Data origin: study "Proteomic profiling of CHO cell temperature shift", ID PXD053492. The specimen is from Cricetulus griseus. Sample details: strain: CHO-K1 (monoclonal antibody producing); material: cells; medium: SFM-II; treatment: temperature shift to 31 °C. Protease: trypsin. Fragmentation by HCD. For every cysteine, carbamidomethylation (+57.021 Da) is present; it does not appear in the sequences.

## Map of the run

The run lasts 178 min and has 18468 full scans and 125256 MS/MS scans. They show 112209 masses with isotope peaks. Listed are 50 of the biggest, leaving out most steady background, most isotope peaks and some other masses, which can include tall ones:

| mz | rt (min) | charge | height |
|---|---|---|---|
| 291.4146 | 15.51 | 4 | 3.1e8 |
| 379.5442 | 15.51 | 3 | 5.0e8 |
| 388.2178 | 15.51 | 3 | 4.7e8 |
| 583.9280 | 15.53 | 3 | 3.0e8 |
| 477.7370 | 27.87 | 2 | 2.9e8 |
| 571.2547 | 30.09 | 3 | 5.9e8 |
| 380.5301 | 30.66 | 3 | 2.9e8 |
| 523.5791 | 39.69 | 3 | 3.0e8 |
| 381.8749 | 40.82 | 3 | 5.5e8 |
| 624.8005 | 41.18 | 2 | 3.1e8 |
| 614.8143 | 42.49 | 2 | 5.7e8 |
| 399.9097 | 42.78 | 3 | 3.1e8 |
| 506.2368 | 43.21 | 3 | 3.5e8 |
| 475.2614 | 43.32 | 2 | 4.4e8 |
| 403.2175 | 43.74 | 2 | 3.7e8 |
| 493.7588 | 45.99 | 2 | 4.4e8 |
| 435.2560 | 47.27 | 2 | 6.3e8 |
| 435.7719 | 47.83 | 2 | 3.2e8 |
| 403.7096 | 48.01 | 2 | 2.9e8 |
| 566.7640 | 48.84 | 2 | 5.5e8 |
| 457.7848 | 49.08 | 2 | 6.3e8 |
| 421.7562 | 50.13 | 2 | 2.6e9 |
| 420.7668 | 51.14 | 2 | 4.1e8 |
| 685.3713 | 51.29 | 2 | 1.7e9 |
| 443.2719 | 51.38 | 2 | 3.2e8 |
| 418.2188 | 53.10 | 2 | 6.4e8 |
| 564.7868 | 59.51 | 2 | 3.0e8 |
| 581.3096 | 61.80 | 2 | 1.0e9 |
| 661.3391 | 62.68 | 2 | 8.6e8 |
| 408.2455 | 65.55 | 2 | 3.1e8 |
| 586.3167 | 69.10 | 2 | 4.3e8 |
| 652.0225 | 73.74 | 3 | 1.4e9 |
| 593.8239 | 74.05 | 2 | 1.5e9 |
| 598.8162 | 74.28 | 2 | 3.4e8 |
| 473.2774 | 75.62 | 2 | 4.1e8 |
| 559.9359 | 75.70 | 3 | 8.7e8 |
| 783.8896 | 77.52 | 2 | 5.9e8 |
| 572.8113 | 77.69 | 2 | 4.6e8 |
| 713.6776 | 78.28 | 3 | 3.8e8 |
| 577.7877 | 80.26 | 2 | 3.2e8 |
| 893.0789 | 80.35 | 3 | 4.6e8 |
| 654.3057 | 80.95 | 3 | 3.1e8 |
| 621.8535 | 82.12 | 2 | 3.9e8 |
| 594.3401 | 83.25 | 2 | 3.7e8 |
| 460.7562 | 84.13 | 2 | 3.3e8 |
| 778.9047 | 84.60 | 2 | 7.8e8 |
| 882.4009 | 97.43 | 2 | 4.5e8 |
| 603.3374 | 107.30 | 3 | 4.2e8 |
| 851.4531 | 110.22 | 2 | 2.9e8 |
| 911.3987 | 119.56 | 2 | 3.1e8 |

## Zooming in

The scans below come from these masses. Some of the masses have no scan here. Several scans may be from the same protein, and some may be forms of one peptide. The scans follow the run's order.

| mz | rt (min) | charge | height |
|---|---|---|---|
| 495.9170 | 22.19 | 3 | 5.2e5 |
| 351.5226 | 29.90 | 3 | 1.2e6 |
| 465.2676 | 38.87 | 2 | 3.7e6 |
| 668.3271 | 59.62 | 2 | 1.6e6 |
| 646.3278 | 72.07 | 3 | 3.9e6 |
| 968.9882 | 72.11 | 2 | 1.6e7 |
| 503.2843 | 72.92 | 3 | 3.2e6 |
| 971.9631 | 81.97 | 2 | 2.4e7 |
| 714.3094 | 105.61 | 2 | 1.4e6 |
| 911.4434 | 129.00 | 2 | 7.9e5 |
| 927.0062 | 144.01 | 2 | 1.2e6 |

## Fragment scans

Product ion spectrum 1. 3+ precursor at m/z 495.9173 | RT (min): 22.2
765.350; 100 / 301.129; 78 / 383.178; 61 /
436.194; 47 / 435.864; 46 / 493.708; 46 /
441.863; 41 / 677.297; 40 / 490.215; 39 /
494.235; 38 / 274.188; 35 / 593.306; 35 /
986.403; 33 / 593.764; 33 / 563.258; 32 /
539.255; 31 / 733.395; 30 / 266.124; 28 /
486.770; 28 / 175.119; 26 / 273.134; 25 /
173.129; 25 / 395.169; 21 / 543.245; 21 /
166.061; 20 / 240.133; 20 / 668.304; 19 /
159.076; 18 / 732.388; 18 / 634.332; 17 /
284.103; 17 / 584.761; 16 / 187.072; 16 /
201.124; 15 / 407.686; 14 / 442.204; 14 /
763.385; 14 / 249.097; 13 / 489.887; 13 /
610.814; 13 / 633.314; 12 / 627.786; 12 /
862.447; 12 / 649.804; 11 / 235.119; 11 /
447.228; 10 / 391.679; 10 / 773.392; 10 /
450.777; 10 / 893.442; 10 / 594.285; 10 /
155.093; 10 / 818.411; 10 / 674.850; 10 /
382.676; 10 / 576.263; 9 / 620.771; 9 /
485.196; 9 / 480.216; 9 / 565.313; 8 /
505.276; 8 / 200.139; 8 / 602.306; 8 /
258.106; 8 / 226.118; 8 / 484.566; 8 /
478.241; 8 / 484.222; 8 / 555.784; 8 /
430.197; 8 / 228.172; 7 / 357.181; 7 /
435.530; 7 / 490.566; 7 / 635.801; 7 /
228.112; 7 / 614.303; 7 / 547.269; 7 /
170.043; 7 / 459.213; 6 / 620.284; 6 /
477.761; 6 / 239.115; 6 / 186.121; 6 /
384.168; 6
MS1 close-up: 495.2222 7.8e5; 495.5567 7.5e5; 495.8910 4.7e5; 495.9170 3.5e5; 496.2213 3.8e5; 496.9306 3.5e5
Assigned peaks: 175.119 is y1 | 249.097 is b2-NH3 | 266.124 is b2 | 383.178 is y6++ | 395.169 is b3 | 447.228 is y7++ | 494.235 is b4 | 539.255 is y4 | 547.269 is b9-NH3++ | 555.784 is b9++ | 593.306 is b5 | 602.306 is y10-NH3++ | 610.814 is y10++ | 668.304 is y5 | 674.850 is y11++ | 765.350 is y6 | 893.442 is y7
Suggested sequence: HQEVVKPEYNSR, probability 0.99

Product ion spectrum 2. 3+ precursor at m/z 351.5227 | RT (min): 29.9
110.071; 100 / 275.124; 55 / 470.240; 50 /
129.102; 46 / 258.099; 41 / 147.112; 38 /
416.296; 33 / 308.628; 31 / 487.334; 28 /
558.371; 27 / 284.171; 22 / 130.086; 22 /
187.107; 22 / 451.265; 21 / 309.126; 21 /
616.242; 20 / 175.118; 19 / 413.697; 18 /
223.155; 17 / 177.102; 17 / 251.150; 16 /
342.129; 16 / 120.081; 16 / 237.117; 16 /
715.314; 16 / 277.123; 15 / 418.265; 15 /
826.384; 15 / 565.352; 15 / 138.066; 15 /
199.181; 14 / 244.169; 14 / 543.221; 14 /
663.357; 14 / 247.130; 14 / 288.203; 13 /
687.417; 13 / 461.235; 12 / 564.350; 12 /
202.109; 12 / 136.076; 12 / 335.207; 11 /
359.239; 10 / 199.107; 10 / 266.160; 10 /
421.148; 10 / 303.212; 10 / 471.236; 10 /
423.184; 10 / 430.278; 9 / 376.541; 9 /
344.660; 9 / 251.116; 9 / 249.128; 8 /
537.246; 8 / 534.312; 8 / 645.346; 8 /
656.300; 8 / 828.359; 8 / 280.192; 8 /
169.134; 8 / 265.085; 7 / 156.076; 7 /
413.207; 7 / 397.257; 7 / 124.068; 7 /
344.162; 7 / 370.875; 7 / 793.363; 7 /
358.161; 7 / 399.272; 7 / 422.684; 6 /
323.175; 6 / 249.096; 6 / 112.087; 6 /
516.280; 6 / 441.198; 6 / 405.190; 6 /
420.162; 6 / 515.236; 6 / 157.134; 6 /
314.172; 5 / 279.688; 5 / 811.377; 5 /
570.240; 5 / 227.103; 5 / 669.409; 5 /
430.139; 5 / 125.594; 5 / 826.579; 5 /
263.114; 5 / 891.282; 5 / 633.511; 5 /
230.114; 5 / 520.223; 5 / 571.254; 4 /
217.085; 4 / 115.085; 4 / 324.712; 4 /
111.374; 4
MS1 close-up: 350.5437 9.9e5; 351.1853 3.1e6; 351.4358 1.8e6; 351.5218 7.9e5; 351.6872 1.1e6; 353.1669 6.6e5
Assigned peaks: 110.071 is Imm-H | 129.102 is y1-H2O | 130.086 is y1-NH3 | 147.112 is y1 | 199.181 is a2 | 266.160 is y2-H2O | 284.171 is y2 | 323.175 is y5-H2O++ | 397.257 is y3 | 405.190 is y6-NH3++ | 413.697 is y6++ | 430.139 is int M(+31.99)EH | 461.235 is y7-H2O++ | 470.240 is y7++ | 534.312 is y4 | 543.221 is int LM(+31.99)EH | 645.346 is y5-H2O | 656.300 is b5 | 663.357 is y5 | 826.384 is y6
Suggested sequence: ILM(+31.99)EHIHK, probability 0.90

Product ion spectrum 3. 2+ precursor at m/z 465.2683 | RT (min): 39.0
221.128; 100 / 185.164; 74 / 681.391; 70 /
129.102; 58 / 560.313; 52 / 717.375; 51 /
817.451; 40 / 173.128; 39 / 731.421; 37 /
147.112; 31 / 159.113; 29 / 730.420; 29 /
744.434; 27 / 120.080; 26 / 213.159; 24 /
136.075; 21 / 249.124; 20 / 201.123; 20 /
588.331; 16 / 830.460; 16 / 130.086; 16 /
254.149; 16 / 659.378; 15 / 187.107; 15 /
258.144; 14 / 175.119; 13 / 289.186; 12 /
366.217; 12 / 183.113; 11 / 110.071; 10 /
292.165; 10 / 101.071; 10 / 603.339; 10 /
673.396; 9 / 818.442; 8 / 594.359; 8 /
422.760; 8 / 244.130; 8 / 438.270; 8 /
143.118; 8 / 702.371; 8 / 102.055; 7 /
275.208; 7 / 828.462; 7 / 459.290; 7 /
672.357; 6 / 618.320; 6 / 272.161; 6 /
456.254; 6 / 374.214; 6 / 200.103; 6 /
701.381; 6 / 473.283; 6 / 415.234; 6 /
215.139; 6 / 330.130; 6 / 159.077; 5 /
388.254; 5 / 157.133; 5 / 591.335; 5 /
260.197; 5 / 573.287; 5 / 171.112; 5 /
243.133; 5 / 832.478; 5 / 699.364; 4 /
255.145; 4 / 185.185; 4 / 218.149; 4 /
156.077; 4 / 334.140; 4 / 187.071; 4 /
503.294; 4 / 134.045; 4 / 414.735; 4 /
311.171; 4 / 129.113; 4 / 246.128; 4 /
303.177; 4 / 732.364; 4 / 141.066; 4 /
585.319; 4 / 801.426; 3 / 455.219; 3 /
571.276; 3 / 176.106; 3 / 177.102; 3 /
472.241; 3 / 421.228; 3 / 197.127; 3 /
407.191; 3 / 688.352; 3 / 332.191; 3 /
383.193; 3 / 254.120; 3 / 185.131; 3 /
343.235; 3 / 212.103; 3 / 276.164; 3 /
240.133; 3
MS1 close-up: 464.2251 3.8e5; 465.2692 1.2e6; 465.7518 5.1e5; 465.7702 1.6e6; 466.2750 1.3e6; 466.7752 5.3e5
Assigned peaks: 102.055 is Imm-E | 129.102 is y1-H2O | 130.086 is y1-NH3 | 147.112 is y1 | 185.164 is a2 | 201.123 is y2-NH3 | 213.159 is b2 | 218.149 is y2 | 272.161 is y3-NH3 | 289.186 is y3 | 330.130 is int EEA | 388.254 is y4 | 459.290 is y5 | 588.331 is y6 | 699.364 is y7-H2O | 717.375 is y7 | 830.460 is y8
Suggested sequence: VLEEAVAAK, probability 0.99

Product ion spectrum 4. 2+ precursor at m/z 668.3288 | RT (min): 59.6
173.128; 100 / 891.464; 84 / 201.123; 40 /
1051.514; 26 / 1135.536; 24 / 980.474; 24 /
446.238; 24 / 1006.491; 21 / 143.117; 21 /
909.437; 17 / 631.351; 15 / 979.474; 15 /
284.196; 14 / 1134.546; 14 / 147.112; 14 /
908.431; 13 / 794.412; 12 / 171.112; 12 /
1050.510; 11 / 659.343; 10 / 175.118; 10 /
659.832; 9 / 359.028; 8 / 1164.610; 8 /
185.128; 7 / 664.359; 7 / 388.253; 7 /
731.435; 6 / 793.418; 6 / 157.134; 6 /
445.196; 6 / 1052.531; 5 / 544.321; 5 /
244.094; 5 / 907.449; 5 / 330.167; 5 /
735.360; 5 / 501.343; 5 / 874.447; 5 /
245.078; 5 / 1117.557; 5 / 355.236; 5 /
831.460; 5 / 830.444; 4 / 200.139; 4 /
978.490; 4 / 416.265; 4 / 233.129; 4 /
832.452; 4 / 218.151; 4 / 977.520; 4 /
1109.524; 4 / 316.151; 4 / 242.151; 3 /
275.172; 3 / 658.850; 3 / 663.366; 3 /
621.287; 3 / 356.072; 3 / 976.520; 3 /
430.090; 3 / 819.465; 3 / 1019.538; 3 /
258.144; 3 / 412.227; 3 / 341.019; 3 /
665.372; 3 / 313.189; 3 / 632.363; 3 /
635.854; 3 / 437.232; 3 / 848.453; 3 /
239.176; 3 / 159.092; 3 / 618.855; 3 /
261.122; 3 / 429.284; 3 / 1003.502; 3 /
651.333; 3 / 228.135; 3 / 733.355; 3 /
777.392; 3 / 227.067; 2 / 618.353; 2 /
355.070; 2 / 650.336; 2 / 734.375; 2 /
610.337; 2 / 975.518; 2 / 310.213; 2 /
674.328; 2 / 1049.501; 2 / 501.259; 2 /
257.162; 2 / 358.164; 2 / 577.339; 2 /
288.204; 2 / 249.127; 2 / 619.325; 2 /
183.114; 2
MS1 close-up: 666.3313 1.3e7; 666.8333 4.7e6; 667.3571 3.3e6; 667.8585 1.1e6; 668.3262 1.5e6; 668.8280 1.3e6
Assigned peaks: 173.128 is a2 | 175.118 is y1 | 183.114 is b2-H2O | 201.123 is b2 | 227.067 is int ED-H2O | 233.129 is int PY-CO | 242.151 is int QI | 245.078 is int ED | 261.122 is int PY | 288.204 is y2 | 330.167 is b3 | 416.265 is y3 | 437.232 is y7-H2O++ | 445.196 is b4 | 446.238 is y7++ | 544.321 is y4 | 631.351 is y5 | 777.392 is y6-NH3 | 794.412 is y6 | 874.447 is y7-NH3 | 891.464 is y7 | 1006.491 is y8 | 1135.536 is y9
Suggested sequence: SLEDPYSQQIR, probability 0.99

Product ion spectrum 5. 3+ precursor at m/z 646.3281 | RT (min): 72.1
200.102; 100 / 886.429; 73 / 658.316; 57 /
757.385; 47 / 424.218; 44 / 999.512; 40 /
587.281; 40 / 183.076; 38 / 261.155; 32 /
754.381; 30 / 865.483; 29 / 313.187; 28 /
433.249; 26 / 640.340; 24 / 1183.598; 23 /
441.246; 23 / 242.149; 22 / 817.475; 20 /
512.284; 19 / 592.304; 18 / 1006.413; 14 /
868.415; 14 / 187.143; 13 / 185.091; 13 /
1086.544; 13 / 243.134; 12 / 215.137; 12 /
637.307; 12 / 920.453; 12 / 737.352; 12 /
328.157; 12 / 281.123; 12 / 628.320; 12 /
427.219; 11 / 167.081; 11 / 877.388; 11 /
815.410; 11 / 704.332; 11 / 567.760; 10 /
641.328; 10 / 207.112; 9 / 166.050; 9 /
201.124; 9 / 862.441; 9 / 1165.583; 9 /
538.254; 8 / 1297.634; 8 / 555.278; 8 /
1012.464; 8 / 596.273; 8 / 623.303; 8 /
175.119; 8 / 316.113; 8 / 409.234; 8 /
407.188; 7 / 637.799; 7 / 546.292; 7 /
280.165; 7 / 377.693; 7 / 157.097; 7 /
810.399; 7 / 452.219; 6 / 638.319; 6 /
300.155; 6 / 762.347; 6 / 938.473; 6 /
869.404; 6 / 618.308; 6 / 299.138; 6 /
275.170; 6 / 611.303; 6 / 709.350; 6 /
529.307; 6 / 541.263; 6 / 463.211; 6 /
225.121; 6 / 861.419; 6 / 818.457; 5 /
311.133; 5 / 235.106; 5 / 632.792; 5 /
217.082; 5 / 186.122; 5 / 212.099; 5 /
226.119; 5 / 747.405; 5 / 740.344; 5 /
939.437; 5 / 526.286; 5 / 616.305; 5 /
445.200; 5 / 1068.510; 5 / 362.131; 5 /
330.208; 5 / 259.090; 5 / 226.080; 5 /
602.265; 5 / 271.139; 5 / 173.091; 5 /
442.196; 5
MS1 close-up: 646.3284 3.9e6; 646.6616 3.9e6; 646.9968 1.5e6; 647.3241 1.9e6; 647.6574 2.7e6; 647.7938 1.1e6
Assigned peaks: 157.097 is int PS-CO | 167.081 is int PS-H2O | 183.076 is b2-NH3 | 185.091 is int PS | 200.102 is b2 | 201.124 is int SI | 207.112 is int AY-CO | 215.137 is int IE-CO | 225.121 is int IE-H2O | 235.106 is int AY | 242.149 is int QI | 243.134 is int IE | 261.155 is y2 | 300.155 is int EVA | 313.187 is b3 | 407.188 is y3-NH3 | 424.218 is y3 | 427.219 is int PSIE | 441.246 is b4 | 512.284 is b5 | 526.286 is int PSIEV | 587.281 is y4 | 592.304 is y10++ | 640.340 is b6 | 658.316 is y5 | 737.352 is b7-NH3 | 754.381 is b7 | 757.385 is y6 | 868.415 is y7-H2O | 869.404 is y7-NH3 | 886.429 is y7 | 920.453 is b9-H2O | 938.473 is b9 | 999.512 is y8 | 1086.544 is y9 | 1165.583 is y10-H2O | 1183.598 is y10 | 1297.634 is y11
Suggested sequence: AQIQAQNPSIEVAYYNK, probability 0.99

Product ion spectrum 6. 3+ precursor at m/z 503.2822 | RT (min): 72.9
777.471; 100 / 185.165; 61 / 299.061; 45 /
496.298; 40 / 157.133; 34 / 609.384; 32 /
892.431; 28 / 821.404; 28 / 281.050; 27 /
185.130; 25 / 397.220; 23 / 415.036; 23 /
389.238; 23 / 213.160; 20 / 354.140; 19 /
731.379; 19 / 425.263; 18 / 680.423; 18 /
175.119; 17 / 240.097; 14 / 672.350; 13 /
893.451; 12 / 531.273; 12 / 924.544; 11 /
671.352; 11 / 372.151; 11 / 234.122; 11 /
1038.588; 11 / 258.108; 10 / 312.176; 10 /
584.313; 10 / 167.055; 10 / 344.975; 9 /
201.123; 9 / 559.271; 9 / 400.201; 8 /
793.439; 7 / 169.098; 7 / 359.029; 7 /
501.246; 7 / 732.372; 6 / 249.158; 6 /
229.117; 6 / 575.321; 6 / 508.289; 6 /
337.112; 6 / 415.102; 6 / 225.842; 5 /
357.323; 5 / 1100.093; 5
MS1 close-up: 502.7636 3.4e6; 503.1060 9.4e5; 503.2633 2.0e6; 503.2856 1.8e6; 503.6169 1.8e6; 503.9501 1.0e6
Assigned peaks: 157.133 is int AI-CO | 169.098 is int PA | 175.119 is y1 | 185.130 is int AI | 185.165 is a2 | 201.123 is int VE-CO | 213.160 is b2 | 229.117 is int VE | 240.097 is int EQ-H2O | 258.108 is int EQ | 312.176 is y2 | 354.140 is int EQN-H2O | 372.151 is int EQN | 389.238 is y7++ | 425.263 is y3 | 496.298 is y4 | 575.321 is y10-NH3++ | 584.313 is b5 | 609.384 is y5 | 680.423 is y6 | 731.379 is b6 | 777.471 is y7 | 924.544 is y8 | 1038.588 is y9
Suggested sequence: LVEQNFPAIAIHR, probability 0.99

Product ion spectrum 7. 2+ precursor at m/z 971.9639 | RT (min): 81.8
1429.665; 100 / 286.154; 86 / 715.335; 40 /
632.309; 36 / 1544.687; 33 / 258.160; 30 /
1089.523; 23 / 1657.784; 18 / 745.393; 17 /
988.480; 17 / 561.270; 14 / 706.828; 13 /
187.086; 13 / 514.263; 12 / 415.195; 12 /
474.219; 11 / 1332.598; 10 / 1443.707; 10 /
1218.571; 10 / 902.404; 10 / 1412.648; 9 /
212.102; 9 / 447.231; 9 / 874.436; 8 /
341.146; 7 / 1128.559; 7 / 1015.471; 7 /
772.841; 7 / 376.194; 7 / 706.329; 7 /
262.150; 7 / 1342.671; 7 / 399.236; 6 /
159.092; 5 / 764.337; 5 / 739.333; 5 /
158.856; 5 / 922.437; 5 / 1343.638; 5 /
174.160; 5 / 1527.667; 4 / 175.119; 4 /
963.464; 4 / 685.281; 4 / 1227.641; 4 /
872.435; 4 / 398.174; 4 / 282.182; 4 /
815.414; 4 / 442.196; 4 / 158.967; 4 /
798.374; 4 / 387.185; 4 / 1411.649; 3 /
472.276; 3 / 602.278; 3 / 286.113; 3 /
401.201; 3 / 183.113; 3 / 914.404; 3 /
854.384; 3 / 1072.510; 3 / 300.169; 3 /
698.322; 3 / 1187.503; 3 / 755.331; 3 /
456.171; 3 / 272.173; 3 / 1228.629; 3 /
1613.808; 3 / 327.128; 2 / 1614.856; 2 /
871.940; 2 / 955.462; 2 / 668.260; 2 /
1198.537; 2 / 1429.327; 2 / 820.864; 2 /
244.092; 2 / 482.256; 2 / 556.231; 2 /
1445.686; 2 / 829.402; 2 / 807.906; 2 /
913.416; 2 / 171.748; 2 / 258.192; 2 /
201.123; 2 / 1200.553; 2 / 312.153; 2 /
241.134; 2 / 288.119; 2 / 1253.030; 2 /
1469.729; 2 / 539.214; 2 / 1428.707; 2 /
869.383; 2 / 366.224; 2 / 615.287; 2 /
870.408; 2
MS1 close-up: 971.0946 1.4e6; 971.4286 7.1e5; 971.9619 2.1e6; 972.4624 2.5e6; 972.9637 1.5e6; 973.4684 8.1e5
Assigned peaks: 159.092 is Imm-W | 175.119 is y1 | 212.102 is int PN | 244.092 is int NE | 258.160 is a2 | 262.150 is y2 | 272.173 is int WL-CO | 286.154 is b2 | 300.169 is int WL | 327.128 is int DPN | 341.146 is int PNE | 376.194 is y3 | 399.236 is b3 | 415.195 is int WLD | 447.231 is y4 | 456.171 is int DPNE | 514.263 is b4 | 556.231 is int PNETN | 561.270 is y5 | 615.287 is y6-NH3 | 632.309 is y6 | 685.281 is int PNETNE | 706.329 is y13-H2O++ | 706.828 is y13-NH3++ | 715.335 is y13++ | 745.393 is y7 | 764.337 is y14-NH3++ | 772.841 is y14++ | 829.402 is y15++ | 874.436 is y8 | 913.416 is y16-H2O++ | 922.437 is y16++ | 955.462 is b8 | 963.464 is p-NH3++ | 988.480 is y9 | 1072.510 is y10-NH3 | 1089.523 is y10 | 1198.537 is b10 | 1200.553 is y11-H2O | 1218.571 is y11 | 1332.598 is y12 | 1411.649 is y13-H2O | 1412.648 is y13-NH3 | 1429.665 is y13 | 1527.667 is y14-NH3 | 1544.687 is y14 | 1657.784 is y15
Suggested sequence: VWLDPNETNEIANANSR, probability 0.99

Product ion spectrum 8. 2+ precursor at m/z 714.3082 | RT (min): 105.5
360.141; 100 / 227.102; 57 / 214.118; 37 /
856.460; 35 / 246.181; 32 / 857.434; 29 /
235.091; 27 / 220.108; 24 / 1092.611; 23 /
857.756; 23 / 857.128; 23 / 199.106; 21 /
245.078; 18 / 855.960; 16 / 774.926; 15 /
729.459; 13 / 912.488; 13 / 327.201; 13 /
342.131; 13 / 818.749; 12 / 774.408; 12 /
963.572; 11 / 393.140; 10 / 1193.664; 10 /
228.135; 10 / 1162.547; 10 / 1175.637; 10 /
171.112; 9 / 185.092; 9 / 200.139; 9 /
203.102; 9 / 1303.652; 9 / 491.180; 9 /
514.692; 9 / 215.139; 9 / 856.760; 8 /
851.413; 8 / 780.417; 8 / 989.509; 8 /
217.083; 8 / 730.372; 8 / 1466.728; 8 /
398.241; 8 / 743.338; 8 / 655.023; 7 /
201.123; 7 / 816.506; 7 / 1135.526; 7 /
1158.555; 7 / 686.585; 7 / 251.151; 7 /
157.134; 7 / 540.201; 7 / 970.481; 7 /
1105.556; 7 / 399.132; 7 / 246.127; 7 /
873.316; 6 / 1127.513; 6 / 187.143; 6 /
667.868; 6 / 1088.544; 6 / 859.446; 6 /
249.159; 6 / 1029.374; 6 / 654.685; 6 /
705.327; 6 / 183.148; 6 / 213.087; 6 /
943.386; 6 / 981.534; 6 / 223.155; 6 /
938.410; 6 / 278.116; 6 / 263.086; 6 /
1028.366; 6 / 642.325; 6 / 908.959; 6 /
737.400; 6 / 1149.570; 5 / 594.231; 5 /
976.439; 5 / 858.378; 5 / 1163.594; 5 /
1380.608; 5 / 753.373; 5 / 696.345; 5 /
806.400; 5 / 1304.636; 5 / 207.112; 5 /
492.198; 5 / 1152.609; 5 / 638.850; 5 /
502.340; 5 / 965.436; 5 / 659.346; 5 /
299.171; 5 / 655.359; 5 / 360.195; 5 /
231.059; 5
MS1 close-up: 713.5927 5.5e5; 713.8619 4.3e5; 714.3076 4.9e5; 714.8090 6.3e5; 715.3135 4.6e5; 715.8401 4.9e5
Assigned peaks: 214.118 is b2 | 245.078 is y2-H2O | 263.086 is y2 | 327.201 is b3 | 342.131 is y3-H2O | 360.141 is y3 | 398.241 is b4 | 491.180 is y4 | 642.325 is b6-NH3 | 659.346 is b6
Suggested sequence: VNIAFNYDMPED, probability 0.99

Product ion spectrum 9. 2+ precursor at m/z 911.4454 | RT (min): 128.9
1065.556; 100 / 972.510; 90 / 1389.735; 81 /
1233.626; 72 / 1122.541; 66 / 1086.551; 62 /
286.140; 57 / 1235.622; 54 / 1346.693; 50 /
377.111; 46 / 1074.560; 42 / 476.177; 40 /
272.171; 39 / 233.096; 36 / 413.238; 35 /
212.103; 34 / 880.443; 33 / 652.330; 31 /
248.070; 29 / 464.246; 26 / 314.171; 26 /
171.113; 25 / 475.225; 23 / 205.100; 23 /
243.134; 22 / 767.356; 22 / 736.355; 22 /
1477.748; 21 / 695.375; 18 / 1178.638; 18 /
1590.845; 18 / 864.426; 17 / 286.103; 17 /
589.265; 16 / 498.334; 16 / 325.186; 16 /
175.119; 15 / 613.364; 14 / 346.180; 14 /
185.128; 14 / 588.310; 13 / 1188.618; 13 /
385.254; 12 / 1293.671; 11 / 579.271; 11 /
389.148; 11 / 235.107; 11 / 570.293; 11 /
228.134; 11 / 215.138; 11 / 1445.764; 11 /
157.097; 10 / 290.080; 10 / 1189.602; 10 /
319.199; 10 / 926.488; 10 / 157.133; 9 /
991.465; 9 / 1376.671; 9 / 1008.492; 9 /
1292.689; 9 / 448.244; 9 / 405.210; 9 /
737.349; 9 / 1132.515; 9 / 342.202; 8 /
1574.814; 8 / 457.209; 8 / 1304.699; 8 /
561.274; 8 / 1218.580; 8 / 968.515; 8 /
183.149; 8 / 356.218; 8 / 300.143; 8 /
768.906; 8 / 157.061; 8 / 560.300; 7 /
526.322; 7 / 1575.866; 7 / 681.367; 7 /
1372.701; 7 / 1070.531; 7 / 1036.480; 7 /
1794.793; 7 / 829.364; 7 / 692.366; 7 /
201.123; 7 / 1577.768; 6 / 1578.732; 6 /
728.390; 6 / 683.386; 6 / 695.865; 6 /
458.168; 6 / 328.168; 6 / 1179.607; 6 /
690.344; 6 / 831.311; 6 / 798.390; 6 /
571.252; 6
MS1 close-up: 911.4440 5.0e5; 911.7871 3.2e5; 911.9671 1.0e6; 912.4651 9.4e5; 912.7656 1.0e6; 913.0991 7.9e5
Assigned peaks: 175.119 is y1 | 248.070 is b2 | 272.171 is y2 | 342.202 is int EVL | 377.111 is b3 | 385.254 is y3 | 389.148 is int CEV | 458.168 is b4-H2O | 476.177 is b4 | 498.334 is y4 | 571.252 is b5-H2O | 589.265 is b5 | 613.364 is y5 | 728.390 is y6 | 972.510 is y8 | 1086.551 is y9 | 1233.626 is y10 | 1346.693 is y11 | 1445.764 is y12 | 1574.814 is y13
Suggested sequence: SCEVLFNPFDDIIPR, probability 0.99
Probably mixed in: TMLELLNQLDGFEATK (2+), giving 233.096 is b2 | 346.180 is b3 | 652.330 is y6 | 767.356 is y7 | 1008.492 is y9 | 1122.541 is y10 | 1235.622 is y11 | 1477.748 is y13

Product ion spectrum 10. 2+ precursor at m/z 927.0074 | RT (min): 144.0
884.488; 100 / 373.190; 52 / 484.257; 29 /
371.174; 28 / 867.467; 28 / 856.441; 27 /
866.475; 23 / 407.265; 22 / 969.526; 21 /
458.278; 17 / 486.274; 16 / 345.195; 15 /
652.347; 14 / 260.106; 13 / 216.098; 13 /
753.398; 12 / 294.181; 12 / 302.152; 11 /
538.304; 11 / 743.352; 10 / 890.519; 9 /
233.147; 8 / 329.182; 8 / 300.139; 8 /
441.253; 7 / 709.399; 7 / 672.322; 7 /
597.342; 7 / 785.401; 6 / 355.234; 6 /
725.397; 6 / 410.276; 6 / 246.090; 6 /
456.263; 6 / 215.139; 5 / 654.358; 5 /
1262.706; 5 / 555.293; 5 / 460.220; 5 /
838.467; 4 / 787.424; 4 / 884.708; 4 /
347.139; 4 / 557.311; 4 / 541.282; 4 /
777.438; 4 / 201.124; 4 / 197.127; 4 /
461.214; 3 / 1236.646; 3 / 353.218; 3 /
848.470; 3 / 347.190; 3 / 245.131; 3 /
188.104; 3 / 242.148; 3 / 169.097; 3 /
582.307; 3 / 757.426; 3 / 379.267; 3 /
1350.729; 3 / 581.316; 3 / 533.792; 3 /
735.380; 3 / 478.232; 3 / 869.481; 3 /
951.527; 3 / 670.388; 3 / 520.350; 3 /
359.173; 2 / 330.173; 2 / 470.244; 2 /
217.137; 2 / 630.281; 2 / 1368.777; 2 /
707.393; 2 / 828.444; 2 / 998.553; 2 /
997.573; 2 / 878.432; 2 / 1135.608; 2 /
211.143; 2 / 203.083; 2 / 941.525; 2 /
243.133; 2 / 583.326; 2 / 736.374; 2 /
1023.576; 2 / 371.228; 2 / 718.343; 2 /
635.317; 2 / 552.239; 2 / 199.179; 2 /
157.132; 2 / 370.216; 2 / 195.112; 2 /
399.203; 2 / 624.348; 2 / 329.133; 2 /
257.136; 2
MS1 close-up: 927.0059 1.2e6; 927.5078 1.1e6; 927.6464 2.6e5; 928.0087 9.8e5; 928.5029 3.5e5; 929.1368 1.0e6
Assigned peaks: 169.097 is int PA | 188.104 is int NT-CO | 195.112 is int PP | 197.127 is int PV | 203.083 is int MA | 211.143 is int IP | 215.139 is y2-H2O | 216.098 is int NT | 217.137 is int IM-CO | 233.147 is y2 | 245.131 is int IM | 246.090 is int MN | 260.106 is int GMA | 294.181 is int PPV | 300.139 is int PAM | 302.152 is b3 | 329.182 is y3-H2O | 345.195 is a4 | 347.139 is int MNT | 347.190 is y3 | 353.218 is int AIPA | 359.173 is int IMN | 371.174 is int PAMA | 373.190 is b4 | 407.265 is int IPPV | 441.253 is int PVIM | 458.278 is a5 | 460.220 is y4-H2O | 478.232 is y4 | 484.257 is int PAMAI | 486.274 is b5 | 538.304 is int PPVIM | 555.293 is int PVIMN | 583.326 is b6 | 652.347 is int PPVIMN | 654.358 is b7 | 785.401 is b8 | 828.444 is a9 | 856.441 is b9 | 866.475 is y8-H2O | 867.467 is y8-NH3 | 884.488 is y8 | 941.525 is a10 | 969.526 is b10 | 997.573 is y9 | 1262.706 is b13
Suggested sequence: IGMAIPAMAIPPVIMNTL, probability 0.99

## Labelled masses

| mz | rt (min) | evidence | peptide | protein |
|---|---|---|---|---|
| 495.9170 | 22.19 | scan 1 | HQEVVKPEYNSR | Tfb2m |
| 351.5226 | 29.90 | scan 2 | ILM(+31.99)EHIHK | Rpl19 |
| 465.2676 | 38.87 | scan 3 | VLEEAVAAK | Eif2b1 |
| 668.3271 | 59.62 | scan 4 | SLEDPYSQQIR | Ints7 |
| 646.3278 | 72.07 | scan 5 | AQIQAQNPSIEVAYYNK | Sfxn3 |
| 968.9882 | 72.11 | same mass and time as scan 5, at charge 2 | AQIQAQNPSIEVAYYNK | Sfxn3 |
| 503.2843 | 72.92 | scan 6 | LVEQNFPAIAIHR | Ddx39b |
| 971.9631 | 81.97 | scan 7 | VWLDPNETNEIANANSR | Rpl19 |
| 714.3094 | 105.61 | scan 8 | VNIAFNYDMPED | Ddx39b |
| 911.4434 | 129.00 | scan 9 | SCEVLFNPFDDIIPR | Cwc27 |
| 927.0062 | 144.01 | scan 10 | IGMAIPAMAIPPVIMNTL | Sfxn3 |

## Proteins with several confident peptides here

- Scans 2 and 7: 2 peptides of Ribosomal protein L19 (Rpl19, A0A8C2LN94). These scans cover residues 22-38 and 137-144 of its 196 residues.
- Scans 5 and 10: 2 peptides of Sidoreflexin (Sfxn3, G3IDB0). These scans cover residues 233-250 and 303-319 of its 321 residues.
- Scans 6 and 8: 2 peptides of RNA helicase (Ddx39b, A0A9J7EX36). These scans cover residues 307-319 and 356-367 of its 428 residues.